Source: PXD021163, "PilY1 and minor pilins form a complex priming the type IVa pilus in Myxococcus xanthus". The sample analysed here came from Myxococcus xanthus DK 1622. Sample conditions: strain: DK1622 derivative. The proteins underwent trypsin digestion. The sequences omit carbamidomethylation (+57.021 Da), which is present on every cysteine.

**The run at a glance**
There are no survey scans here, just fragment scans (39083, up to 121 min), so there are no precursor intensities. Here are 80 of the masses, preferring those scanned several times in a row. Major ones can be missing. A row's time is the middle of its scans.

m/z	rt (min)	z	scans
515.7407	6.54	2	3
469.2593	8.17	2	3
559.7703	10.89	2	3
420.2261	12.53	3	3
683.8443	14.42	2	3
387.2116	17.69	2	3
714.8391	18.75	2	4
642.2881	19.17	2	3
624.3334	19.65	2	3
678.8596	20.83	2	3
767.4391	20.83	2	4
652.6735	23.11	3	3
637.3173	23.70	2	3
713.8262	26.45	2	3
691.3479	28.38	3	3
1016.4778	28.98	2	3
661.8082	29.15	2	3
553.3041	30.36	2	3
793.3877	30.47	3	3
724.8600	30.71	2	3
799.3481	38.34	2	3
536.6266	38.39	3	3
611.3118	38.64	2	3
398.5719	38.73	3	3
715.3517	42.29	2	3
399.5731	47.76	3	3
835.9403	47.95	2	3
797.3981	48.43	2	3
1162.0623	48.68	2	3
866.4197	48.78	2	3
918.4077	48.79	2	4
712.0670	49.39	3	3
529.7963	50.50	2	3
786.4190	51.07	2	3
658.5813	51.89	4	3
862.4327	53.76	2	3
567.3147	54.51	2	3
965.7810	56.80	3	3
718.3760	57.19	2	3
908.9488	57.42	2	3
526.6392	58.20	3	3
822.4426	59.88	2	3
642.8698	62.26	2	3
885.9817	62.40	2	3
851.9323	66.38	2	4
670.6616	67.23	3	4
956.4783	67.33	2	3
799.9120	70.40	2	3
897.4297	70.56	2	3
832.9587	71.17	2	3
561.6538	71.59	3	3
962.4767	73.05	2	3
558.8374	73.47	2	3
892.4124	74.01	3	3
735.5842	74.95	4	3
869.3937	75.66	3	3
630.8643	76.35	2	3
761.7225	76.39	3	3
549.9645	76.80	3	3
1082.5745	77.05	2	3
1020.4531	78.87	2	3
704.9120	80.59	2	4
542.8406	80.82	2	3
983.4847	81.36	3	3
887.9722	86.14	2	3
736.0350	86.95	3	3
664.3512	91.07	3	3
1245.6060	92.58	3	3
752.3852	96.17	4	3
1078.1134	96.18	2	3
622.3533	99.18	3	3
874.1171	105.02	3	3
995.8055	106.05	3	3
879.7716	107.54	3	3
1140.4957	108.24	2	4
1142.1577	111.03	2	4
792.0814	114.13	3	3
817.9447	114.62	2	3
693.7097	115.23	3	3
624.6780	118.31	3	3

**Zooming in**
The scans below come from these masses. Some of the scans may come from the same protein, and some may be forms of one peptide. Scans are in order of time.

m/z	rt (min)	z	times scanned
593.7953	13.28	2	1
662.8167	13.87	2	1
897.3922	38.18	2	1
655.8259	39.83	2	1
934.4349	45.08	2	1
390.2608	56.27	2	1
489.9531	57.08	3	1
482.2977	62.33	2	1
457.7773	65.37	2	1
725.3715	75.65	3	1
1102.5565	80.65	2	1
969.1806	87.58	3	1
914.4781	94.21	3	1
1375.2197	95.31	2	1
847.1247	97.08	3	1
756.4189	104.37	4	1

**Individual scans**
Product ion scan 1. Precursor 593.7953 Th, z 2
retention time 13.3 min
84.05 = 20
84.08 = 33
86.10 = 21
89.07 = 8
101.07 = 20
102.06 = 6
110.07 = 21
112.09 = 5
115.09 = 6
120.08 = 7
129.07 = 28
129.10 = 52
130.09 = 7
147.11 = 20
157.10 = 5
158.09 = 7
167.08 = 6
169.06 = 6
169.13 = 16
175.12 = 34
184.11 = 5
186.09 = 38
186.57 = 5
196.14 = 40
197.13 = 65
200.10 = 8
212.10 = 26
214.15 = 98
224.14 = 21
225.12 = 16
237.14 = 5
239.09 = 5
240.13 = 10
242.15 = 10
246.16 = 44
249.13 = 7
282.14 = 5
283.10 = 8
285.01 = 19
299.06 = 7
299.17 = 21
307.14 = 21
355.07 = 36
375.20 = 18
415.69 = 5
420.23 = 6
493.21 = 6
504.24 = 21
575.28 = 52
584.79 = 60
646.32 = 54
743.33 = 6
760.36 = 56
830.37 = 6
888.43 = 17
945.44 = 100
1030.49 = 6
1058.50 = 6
Possible sequences:
1) QIGQNAAEEAR | 99%
Annotation: 175.12 = y1, 246.16 = y2, 375.20 = y3, 504.24 = y4, 575.28 = y5, 646.32 = y6, 760.36 = y7, 945.44 = y9, 242.15 = b2, 299.17 = b3, 158.09 = y1-NH3, 743.33 = y7-NH3, 224.14 = b2-H2O, 225.12 = b2-NH3, 282.14 = b3-NH3, 101.07 = a1, 214.15 = a2, 584.79 = prec-H2O(2+), 186.09 = int(GQ), 84.05 = Imm-E-H2O, 86.10 = Imm-L/I, 102.06 = Imm-E, 112.09 = Imm-R-NH3

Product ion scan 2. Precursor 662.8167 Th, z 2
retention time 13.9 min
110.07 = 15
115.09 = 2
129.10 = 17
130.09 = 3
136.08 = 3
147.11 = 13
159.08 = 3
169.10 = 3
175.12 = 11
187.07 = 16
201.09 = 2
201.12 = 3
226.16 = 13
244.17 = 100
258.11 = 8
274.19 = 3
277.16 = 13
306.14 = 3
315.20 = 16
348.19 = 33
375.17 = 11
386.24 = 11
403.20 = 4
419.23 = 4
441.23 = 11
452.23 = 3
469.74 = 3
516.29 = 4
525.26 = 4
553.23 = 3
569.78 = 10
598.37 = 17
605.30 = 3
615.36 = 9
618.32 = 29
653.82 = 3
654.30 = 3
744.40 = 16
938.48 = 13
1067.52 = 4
Possible sequences:
1) DAAEGHEVLNNR | 99%
Annotation: 175.12 = y1, 403.20 = y3, 516.29 = y4, 615.36 = y5, 744.40 = y6, 441.23 = y7(2+), 938.48 = y8, 469.74 = y8(2+), 1067.52 = y9, 569.78 = y10(2+), 605.30 = y11(2+), 187.07 = b2, 258.11 = b3, 525.26 = y9-H2O(2+), 159.08 = a2, 653.82 = prec-H2O(2+), 654.30 = prec-NH3(2+), 110.07 = Imm-H

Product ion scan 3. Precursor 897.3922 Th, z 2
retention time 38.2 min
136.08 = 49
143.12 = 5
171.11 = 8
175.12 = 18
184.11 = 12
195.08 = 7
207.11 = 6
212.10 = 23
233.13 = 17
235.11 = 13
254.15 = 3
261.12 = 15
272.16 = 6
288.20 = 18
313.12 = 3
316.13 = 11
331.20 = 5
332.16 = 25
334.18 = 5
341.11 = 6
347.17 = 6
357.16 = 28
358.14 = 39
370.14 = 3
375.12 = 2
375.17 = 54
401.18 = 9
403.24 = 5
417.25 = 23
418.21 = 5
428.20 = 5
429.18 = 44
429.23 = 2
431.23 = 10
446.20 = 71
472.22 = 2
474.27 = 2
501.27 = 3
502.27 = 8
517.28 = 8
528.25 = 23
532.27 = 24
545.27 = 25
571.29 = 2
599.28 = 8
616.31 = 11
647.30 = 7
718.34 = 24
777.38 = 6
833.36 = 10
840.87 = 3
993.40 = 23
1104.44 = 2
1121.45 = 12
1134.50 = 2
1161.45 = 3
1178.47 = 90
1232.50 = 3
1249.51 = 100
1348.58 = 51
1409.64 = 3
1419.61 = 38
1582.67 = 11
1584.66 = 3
Possible sequences:
1) NPYAVAGQCDADDELR | 99%
Annotation: 175.12 = y1, 288.20 = y2, 417.25 = y3, 532.27 = y4, 647.30 = y5, 718.34 = y6, 833.36 = y7, 993.40 = y8, 1121.45 = y9, 1178.47 = y10, 1249.51 = y11, 1348.58 = y12, 1419.61 = y13, 212.10 = b2, 375.17 = b3, 446.20 = b4, 545.27 = b5, 616.31 = b6, 1161.45 = y10-NH3, 1232.50 = y11-NH3, 195.08 = b2-NH3, 357.16 = b3-H2O, 358.14 = b3-NH3, 428.20 = b4-H2O, 429.18 = b4-NH3, 528.25 = b5-NH3, 599.28 = b6-NH3, 184.11 = a2, 347.17 = a3, 418.21 = a4, 517.28 = a5, 143.12 = int(AV-CO), 171.11 = int(AV), 207.11 = int(YA-CO), 233.13 = int(PY-CO), 235.11 = int(YA), 261.12 = int(PY), 332.16 = int(PYA), 334.18 = int(YAV), 431.23 = int(PYAV), 502.27 = int(PYAVA), 136.08 = Imm-Y

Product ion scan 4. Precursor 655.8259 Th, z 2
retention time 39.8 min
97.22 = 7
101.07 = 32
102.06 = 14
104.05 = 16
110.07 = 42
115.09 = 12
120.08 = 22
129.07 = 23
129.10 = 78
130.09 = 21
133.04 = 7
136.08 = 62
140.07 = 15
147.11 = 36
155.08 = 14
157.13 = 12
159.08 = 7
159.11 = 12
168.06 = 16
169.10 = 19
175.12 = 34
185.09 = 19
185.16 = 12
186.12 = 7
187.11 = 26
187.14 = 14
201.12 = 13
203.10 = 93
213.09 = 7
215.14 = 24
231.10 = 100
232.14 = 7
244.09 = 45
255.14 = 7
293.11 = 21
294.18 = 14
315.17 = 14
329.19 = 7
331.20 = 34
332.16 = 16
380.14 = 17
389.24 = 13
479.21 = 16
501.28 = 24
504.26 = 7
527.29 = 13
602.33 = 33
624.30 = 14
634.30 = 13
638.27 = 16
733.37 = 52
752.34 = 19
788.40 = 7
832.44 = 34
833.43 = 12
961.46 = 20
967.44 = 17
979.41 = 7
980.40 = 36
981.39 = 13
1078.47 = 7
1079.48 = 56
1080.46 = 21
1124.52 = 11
Possible sequences:
1) VSYEVMTPSAAR | 99%
Annotation: 175.12 = y1, 501.28 = y5, 602.33 = y6, 733.37 = y7, 832.44 = y8, 961.46 = y9, 187.11 = b2, 479.21 = b4, 169.10 = b2-H2O, 332.16 = b3-H2O, 159.11 = a2, 380.14 = int(SYE), 102.06 = Imm-E, 104.05 = Imm-M, 136.08 = Imm-Y

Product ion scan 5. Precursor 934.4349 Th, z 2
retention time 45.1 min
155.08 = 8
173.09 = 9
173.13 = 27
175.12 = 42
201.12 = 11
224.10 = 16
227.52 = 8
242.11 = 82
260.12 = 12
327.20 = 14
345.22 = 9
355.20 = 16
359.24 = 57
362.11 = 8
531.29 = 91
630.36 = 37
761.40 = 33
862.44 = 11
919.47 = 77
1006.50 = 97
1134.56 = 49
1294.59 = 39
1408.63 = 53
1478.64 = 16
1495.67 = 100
Possible sequences:
1) ATSISNCQSGTMVGDALR | 99%
Annotation: 175.12 = y1, 359.24 = y3, 531.29 = y5, 630.36 = y6, 761.40 = y7, 862.44 = y8, 919.47 = y9, 1006.50 = y10, 1134.56 = y11, 1294.59 = y12, 1408.63 = y13, 1495.67 = y14, 173.09 = b2, 260.12 = b3, 1478.64 = y14-NH3, 155.08 = b2-H2O, 242.11 = b3-H2O, 355.20 = b4-H2O, 173.13 = int(SI-CO), 201.12 = int(SI), 362.11 = int(SNC)

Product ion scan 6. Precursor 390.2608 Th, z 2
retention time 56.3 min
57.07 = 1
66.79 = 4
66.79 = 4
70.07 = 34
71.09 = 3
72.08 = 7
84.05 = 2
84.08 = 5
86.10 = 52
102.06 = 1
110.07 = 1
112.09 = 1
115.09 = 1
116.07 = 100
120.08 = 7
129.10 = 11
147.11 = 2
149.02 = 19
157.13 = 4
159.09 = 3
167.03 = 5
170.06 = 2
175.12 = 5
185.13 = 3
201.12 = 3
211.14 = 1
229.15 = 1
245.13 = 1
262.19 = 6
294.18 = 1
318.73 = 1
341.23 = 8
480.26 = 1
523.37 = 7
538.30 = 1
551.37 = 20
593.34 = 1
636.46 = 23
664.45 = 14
Possible sequences:
1) ALRPLLP | 30%
2) AIRPLLP | 30%
3) ALRPLIP | 30%
Leucine and isoleucine cannot be told apart here.
Annotation (top candidate): 116.07 = y1, 229.15 = y2, 185.13 = b2, 341.23 = b3, 551.37 = b5, 664.45 = b6, 211.14 = y2-H2O, 157.13 = a2, 523.37 = a5, 636.46 = a6, 70.07 = Imm-P, 86.10 = Imm-L/I, 112.09 = Imm-R-NH3

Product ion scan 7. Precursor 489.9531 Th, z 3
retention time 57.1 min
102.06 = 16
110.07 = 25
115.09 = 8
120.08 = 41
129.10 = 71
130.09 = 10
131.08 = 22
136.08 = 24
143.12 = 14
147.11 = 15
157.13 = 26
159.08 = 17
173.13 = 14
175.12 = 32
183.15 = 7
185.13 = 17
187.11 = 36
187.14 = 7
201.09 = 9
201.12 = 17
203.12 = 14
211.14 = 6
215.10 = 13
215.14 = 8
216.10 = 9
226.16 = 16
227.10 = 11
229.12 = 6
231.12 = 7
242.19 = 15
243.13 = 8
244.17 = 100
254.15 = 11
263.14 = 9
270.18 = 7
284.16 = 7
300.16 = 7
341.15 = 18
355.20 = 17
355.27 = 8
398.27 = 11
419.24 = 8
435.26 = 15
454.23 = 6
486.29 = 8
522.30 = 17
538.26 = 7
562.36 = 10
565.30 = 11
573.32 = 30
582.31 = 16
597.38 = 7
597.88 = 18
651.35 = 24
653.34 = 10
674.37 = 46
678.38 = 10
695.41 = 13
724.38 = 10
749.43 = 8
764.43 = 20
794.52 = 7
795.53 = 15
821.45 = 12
Possible sequences:
1) LKLPENVTSLEPK | 99%
Annotation: 147.11 = y1, 244.17 = y2, 187.11 = y3(2+), 486.29 = y4, 573.32 = y5, 674.37 = y6, 242.19 = b2, 355.27 = b3, 695.41 = b6, 129.10 = y1-H2O, 130.09 = y1-NH3, 226.16 = y2-H2O, 355.20 = y3-H2O, 678.38 = b6-NH3, 341.15 = int(PEN), 454.23 = int(LPEN), 102.06 = Imm-E

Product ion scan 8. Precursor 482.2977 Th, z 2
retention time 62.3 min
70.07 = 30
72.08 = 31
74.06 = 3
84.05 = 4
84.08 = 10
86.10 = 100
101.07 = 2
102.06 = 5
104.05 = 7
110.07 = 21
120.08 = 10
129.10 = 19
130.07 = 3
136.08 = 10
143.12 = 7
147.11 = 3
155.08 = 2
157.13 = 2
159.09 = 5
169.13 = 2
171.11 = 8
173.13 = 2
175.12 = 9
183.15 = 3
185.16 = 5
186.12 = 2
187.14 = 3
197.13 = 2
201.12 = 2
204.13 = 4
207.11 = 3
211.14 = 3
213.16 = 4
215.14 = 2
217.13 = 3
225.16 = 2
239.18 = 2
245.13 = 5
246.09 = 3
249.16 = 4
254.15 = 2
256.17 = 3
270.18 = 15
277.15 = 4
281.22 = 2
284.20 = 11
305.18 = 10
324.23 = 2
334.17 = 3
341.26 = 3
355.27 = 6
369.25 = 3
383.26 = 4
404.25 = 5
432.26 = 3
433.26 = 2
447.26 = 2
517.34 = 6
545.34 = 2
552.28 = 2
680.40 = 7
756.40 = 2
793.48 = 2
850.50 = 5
Possible sequences:
1) LGLYLVTGK | 99%
Annotation: 147.11 = y1, 204.13 = y2, 305.18 = y3, 404.25 = y4, 517.34 = y5, 680.40 = y6, 793.48 = y7, 850.50 = y8, 171.11 = b2, 284.20 = b3, 447.26 = b4, 129.10 = y1-H2O, 186.12 = y2-H2O, 143.12 = a2, 173.13 = int(VT-CO), 185.16 = int(LV-CO), 201.12 = int(VT), 213.16 = int(LV), 249.16 = int(LY-CO), 277.15 = int(LY), 334.17 = int(GLY), 72.08 = Imm-V, 74.06 = Imm-T, 84.08 = Imm-K-NH3, 86.10 = Imm-L/I, 136.08 = Imm-Y

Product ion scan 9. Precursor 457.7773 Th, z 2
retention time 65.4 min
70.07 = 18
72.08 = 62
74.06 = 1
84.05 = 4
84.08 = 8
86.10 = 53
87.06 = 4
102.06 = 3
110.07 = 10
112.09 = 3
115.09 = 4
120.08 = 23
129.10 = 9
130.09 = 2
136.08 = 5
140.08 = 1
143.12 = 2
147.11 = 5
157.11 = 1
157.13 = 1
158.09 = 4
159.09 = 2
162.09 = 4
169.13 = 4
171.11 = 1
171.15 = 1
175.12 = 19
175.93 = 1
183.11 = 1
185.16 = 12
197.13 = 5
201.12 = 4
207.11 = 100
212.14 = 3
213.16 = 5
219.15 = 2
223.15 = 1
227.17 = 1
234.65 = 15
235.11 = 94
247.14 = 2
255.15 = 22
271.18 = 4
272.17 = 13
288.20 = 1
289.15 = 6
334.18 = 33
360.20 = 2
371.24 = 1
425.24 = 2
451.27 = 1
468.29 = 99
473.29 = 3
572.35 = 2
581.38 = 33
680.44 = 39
Possible sequences:
1) SFVLPVPR | 99%
Annotation: 175.12 = y1, 272.17 = y2, 371.24 = y3, 468.29 = y4, 234.65 = y4(2+), 581.38 = y5, 680.44 = y6, 235.11 = b2, 334.18 = b3, 157.11 = y1-H2O, 158.09 = y1-NH3, 255.15 = y2-NH3, 451.27 = y4-NH3, 207.11 = a2, 169.13 = int(PV-CO), 185.16 = int(VL-CO), 197.13 = int(PV), 213.16 = int(VL), 219.15 = int(FV-CO), 247.14 = int(FV), 70.07 = Imm-P, 72.08 = Imm-V, 86.10 = Imm-L/I, 112.09 = Imm-R-NH3, 120.08 = Imm-F

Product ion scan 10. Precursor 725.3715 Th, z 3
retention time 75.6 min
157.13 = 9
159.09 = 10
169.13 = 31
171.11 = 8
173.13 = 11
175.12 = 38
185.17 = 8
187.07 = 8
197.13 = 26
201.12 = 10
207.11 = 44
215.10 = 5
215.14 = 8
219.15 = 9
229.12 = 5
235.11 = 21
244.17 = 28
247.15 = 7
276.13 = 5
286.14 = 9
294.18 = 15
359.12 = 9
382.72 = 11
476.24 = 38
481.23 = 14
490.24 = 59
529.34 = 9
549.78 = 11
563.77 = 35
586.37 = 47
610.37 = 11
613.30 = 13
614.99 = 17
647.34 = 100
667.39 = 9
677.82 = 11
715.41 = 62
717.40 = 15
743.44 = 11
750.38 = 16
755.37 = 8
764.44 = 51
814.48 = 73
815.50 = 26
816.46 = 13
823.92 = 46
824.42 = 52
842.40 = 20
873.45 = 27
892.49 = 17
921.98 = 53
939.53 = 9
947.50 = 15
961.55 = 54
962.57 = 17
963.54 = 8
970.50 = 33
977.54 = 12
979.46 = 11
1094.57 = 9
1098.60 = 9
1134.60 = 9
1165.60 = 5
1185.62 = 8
Possible sequences:
1) YAPPVFGEQSHFVEGGLALR | 99%
Annotation: 175.12 = y1, 529.34 = y5, 586.37 = y6, 715.41 = y7, 814.48 = y8, 961.55 = y9, 1098.60 = y10, 750.38 = y14(2+), 823.92 = y15(2+), 873.45 = y16(2+), 921.98 = y17(2+), 614.99 = y17(3+), 970.50 = y18(2+), 647.34 = y18(3+), 235.11 = b2, 207.11 = a2, 286.14 = int(VEG), 294.18 = int(PPV), 824.42 = y15(2+) M+1

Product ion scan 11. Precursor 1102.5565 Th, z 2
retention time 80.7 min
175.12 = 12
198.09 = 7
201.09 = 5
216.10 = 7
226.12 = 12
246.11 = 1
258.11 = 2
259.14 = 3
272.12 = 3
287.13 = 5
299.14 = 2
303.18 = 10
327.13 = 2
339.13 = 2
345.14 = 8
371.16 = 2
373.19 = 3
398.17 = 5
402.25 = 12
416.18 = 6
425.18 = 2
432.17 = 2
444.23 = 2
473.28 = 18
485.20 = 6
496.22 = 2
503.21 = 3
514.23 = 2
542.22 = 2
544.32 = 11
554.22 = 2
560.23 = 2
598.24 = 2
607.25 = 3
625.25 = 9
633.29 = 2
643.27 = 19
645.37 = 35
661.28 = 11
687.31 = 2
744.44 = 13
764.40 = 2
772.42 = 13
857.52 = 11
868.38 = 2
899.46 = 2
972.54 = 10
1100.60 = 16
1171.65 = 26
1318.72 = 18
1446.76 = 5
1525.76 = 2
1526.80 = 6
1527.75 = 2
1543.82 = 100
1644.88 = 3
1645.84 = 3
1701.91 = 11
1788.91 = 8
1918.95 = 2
Possible sequences:
1) ASGAESGTPQFAQDLVTAAVQR | 99%
Annotation: 175.12 = y1, 303.18 = y2, 402.25 = y3, 473.28 = y4, 544.32 = y5, 645.37 = y6, 744.44 = y7, 857.52 = y8, 972.54 = y9, 1100.60 = y10, 1171.65 = y11, 1318.72 = y12, 1446.76 = y13, 1543.82 = y14, 772.42 = y14(2+), 1644.88 = y15, 1701.91 = y16, 1788.91 = y17, 216.10 = b3, 287.13 = b4, 416.18 = b5, 503.21 = b6, 560.23 = b7, 661.28 = b8, 1526.80 = y14-NH3, 198.09 = b3-H2O, 398.17 = b5-H2O, 485.20 = b6-H2O, 542.22 = b7-H2O, 643.27 = b8-H2O, 868.38 = b10-H2O, 259.14 = a4, 633.29 = a8, 201.09 = int(AE), 226.12 = int(PQ), 246.11 = int(SGT), 258.11 = int(GAE), 345.14 = int(SGAE), 373.19 = int(PQF), 444.23 = int(PQFA), 687.31 = int(PQFAQD)

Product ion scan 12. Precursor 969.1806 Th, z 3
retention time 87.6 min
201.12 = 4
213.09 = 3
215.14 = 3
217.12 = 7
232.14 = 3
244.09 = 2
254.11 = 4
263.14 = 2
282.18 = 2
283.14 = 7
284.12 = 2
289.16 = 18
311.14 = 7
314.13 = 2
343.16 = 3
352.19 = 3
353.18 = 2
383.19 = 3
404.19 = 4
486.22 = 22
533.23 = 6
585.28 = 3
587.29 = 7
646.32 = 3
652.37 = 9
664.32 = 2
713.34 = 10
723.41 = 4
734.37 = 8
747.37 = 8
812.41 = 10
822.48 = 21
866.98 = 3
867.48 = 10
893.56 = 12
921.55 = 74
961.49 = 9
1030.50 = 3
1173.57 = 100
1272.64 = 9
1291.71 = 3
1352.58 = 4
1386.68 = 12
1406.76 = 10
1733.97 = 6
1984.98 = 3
Possible sequences:
1) RLVAPDAVVPSSVDLNVPDTLTLEDGGR | 99%
Annotation: 232.14 = y2, 289.16 = y3, 404.19 = y4, 533.23 = y5, 646.32 = y6, 747.37 = y7, 961.49 = y9, 1173.57 = y11, 587.29 = y11(2+), 1272.64 = y12, 1386.68 = y13, 1984.98 = y19, 652.37 = b6, 723.41 = b7, 822.48 = b8, 921.55 = b9, 1406.76 = b14, 866.98 = b17(2+), 213.09 = int(PD), 215.14 = int(TL), 284.12 = int(APD), 314.13 = int(PDT), 343.16 = int(DLN), 383.19 = int(VAPD), 486.22 = int(PSSVD)

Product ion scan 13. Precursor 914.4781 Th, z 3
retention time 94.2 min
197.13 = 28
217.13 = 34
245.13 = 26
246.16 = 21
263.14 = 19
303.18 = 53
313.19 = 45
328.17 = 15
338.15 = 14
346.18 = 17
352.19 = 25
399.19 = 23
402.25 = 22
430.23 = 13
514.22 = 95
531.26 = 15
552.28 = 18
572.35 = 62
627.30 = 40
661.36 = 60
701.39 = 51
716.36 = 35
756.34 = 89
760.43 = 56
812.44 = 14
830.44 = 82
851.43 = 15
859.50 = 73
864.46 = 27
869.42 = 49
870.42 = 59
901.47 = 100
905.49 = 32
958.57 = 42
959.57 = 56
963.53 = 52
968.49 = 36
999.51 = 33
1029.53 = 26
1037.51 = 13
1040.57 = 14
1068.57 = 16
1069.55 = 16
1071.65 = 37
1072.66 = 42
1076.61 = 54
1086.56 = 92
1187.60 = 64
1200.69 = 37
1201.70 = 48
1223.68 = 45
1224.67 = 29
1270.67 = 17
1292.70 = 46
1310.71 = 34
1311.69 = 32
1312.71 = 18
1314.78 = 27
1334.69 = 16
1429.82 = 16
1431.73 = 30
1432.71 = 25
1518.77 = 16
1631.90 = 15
Possible sequences:
1) LAQVSVEHVLFSPFTGQAEEGLVGAR | 99%
Annotation: 246.16 = y2, 303.18 = y3, 402.25 = y4, 572.35 = y6, 701.39 = y7, 830.44 = y8, 901.47 = y9, 1029.53 = y10, 1086.56 = y11, 1187.60 = y12, 1431.73 = y14, 716.36 = y14(2+), 1518.77 = y15, 313.19 = b3, 864.46 = b8, 963.53 = b9, 1076.61 = b10, 1223.68 = b11, 1310.71 = b12, 812.44 = y8-H2O, 999.51 = y19-NH3(2+), 1292.70 = b12-H2O, 217.13 = int(PF-CO), 245.13 = int(PF), 328.17 = int(PFT-H2O), 346.18 = int(PFT), 531.26 = int(PFTGQ)

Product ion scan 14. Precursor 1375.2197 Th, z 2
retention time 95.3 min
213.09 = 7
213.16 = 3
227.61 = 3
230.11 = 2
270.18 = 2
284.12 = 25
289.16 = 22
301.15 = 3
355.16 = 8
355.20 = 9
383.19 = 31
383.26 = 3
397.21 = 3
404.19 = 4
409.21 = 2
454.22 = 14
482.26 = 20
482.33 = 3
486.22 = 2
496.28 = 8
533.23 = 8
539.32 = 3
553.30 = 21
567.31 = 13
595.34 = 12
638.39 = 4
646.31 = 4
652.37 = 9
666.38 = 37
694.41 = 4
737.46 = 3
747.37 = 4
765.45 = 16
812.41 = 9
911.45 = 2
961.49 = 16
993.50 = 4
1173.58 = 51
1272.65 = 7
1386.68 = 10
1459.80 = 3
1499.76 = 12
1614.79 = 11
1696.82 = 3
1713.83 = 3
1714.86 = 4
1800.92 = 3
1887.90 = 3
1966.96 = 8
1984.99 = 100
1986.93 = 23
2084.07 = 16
Against scan 12, this peptide measures about 156.10 Da lighter. Shared peaks include that scan's y5, y6, y7, y9, y11, y12, y13 and y19. Shifted by that mass: that scan's b6 to 496.28 (b5 here), b7 to 567.31 (b6 here), b8 to 666.38 (b7 here), b9 to 765.45 (b8 here).
Possible sequences:
1) LVAPDAVVPSSVDLNVPDTLTLEDGGR | 99%
Annotation: 289.16 = y3, 404.19 = y4, 533.23 = y5, 646.31 = y6, 747.37 = y7, 961.49 = y9, 1173.58 = y11, 1272.65 = y12, 1386.68 = y13, 1499.76 = y14, 1614.79 = y15, 1984.99 = y19, 2084.07 = y20, 213.16 = b2, 496.28 = b5, 567.31 = b6, 666.38 = b7, 765.45 = b8, 1966.96 = y19-H2O, 638.39 = a7, 737.46 = a8, 213.09 = int(PD), 270.18 = int(AVV), 284.12 = int(APD), 355.16 = int(APDA), 383.19 = int(VAPD), 482.26 = int(PDAVV), 486.22 = int(PSSVD)

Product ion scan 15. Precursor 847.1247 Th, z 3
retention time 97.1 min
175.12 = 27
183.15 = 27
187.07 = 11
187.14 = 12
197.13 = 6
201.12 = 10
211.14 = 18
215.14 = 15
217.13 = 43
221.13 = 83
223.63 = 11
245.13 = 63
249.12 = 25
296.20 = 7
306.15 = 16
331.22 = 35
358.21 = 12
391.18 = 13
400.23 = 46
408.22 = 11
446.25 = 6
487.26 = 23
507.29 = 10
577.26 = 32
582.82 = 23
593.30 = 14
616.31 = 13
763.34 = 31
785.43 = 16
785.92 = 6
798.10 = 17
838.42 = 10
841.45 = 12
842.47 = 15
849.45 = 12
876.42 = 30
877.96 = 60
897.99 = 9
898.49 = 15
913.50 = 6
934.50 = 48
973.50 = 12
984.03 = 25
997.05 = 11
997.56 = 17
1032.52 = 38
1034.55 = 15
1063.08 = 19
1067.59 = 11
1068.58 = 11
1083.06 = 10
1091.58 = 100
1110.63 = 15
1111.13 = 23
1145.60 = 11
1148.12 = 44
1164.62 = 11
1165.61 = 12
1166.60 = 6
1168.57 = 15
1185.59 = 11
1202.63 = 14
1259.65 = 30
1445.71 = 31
Possible sequences:
1) FPLGGTVLGQVTLAPDALVEDDRR | 99%
Annotation: 175.12 = y1, 331.22 = y2, 446.25 = y3, 223.63 = y3(2+), 973.50 = y8, 487.26 = y8(2+), 1185.59 = y10, 593.30 = y10(2+), 785.43 = y14(2+), 849.45 = y15(2+), 877.96 = y16(2+), 934.50 = y17(2+), 984.03 = y18(2+), 1034.55 = y19(2+), 1063.08 = y20(2+), 1091.58 = y21(2+), 1148.12 = y22(2+), 798.10 = y23(3+), 245.13 = b2, 358.21 = b3, 842.47 = b9, 1168.57 = y10-NH3, 1083.06 = y21-NH3(2+), 217.13 = a2, 841.45 = prec-NH3(3+), 183.15 = int(PL-CO), 187.07 = int(DA), 187.14 = int(TL-CO), 197.13 = int(TL-H2O), 201.12 = int(TV), 211.14 = int(PL), 215.14 = int(TL)
Probably mixed in: TFGEGGLGVLWWDEK, 2+, precursor 847.41. Ions: 249.12 = b2, 306.15 = b3, 391.18 = y3, 577.26 = y4, 763.34 = y5, 876.42 = y6, 1032.52 = y8, 1145.60 = y9, 1202.63 = y10, 1259.65 = y11, 1445.71 = y13

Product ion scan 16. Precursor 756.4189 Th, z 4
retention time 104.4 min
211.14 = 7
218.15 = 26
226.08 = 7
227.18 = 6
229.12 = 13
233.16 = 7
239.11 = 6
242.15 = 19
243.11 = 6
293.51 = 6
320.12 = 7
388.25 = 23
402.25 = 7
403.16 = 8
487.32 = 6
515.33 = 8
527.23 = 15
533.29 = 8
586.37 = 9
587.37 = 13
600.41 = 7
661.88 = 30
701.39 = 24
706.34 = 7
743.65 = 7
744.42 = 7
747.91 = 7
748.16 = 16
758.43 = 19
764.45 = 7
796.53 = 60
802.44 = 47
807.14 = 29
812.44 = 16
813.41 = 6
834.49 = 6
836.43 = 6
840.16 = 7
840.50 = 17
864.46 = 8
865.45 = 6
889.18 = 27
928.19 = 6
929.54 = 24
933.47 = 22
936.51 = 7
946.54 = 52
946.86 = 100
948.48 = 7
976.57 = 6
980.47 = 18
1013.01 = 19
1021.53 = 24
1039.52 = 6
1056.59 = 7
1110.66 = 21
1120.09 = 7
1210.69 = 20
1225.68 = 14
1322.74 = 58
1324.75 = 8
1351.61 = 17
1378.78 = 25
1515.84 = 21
Possible sequences:
1) GQGDFVQAIRPLLPAHPDWQPVLVGLAK | 99%
Annotation: 218.15 = y2, 388.25 = y4, 487.32 = y5, 600.41 = y6, 796.53 = y8, 1110.66 = y10, 1225.68 = y11, 1322.74 = y12, 661.88 = y12(2+), 764.45 = y21(3+), 807.14 = y22(3+), 840.16 = y23(3+), 889.18 = y24(3+), 946.54 = y26(3+), 243.11 = b3, 1324.75 = y24-NH3(2+), 226.08 = b3-NH3, 948.48 = b18-NH3(2+), 242.15 = int(GLA), 320.12 = int(GDF), 527.23 = int(PDWQ), 840.50 = y23(3+) M+1
Probably mixed in: STWNFHLGGEYGITDALQVR, 3+, precursor 755.37. Ions: 402.25 = y3, 515.33 = y4, 586.37 = y5, 701.39 = y6, 802.44 = y7

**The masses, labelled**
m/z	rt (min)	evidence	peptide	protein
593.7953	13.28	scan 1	QIGQNAAEEAR	Lipopolysaccharide core biosynthesis mannosyltransferase (Q1D398)
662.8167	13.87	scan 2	DAAEGHEVLNNR	Aerotolerance regulator N-terminal domain-containing protein (Q1CXZ3)
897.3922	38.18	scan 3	NPYAVAGQCDADDELR	Lipoprotein (Q1DC89)
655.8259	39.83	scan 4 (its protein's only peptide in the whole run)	VSYEVMTPSAAR	pre-crRNA processing endonuclease (Q1CWU1) (rests on one peptide)
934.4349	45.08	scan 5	ATSISNCQSGTMVGDALR	Lipoprotein (Q1DC89)
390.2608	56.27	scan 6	ALRPLLP (I or L uncertain)	Lipopolysaccharide core biosynthesis mannosyltransferase (Q1D398)
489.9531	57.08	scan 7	LKLPENVTSLEPK	Lipoprotein (Q1DC89)
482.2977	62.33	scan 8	LGLYLVTGK	Lipoprotein (Q1DC89)
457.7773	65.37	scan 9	SFVLPVPR	Aerotolerance regulator N-terminal domain-containing protein (Q1CXZ3)
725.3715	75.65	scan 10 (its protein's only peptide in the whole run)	YAPPVFGEQSHFVEGGLALR	Bacterial surface antigen (D15) domain-containing protein (Q1CZJ8) (rests on one peptide)
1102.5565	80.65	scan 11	ASGAESGTPQFAQDLVTAAVQR	Lipoprotein (Q1DC89)
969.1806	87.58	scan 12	RLVAPDAVVPSSVDLNVPDTLTLEDGGR	Lipoprotein (Q1DC89)
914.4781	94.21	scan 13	LAQVSVEHVLFSPFTGQAEEGLVGAR	Aerotolerance regulator N-terminal domain-containing protein (Q1CXZ3)
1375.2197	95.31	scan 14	LVAPDAVVPSSVDLNVPDTLTLEDGGR	Lipoprotein (Q1DC89)
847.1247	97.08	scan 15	FPLGGTVLGQVTLAPDALVEDDRR	Aerotolerance regulator N-terminal domain-containing protein (Q1CXZ3)
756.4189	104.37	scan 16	GQGDFVQAIRPLLPAHPDWQPVLVGLAK	Lipopolysaccharide core biosynthesis mannosyltransferase (Q1D398)

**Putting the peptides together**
- Scans 1, 6 and 16: 3 peptides of Lipopolysaccharide core biosynthesis mannosyltransferase (MXAN_4713, Q1D398). These scans cover residues 171-198 and 303-313 of its 335 residues.
- Scans 2, 9, 13 and 15: 4 peptides of Aerotolerance regulator N-terminal domain-containing protein (MXAN_6612, Q1CXZ3). These scans cover residues 228-239, 306-337 and 464-489 of its 699 residues.
- Scans 3, 5, 7, 8, 11, 12 and 14: 7 peptides of Lipoprotein (MXAN_1477, Q1DC89). These scans cover residues 122-143, 186-203, 214-226, 255-282 and 291-315 of its 371 residues.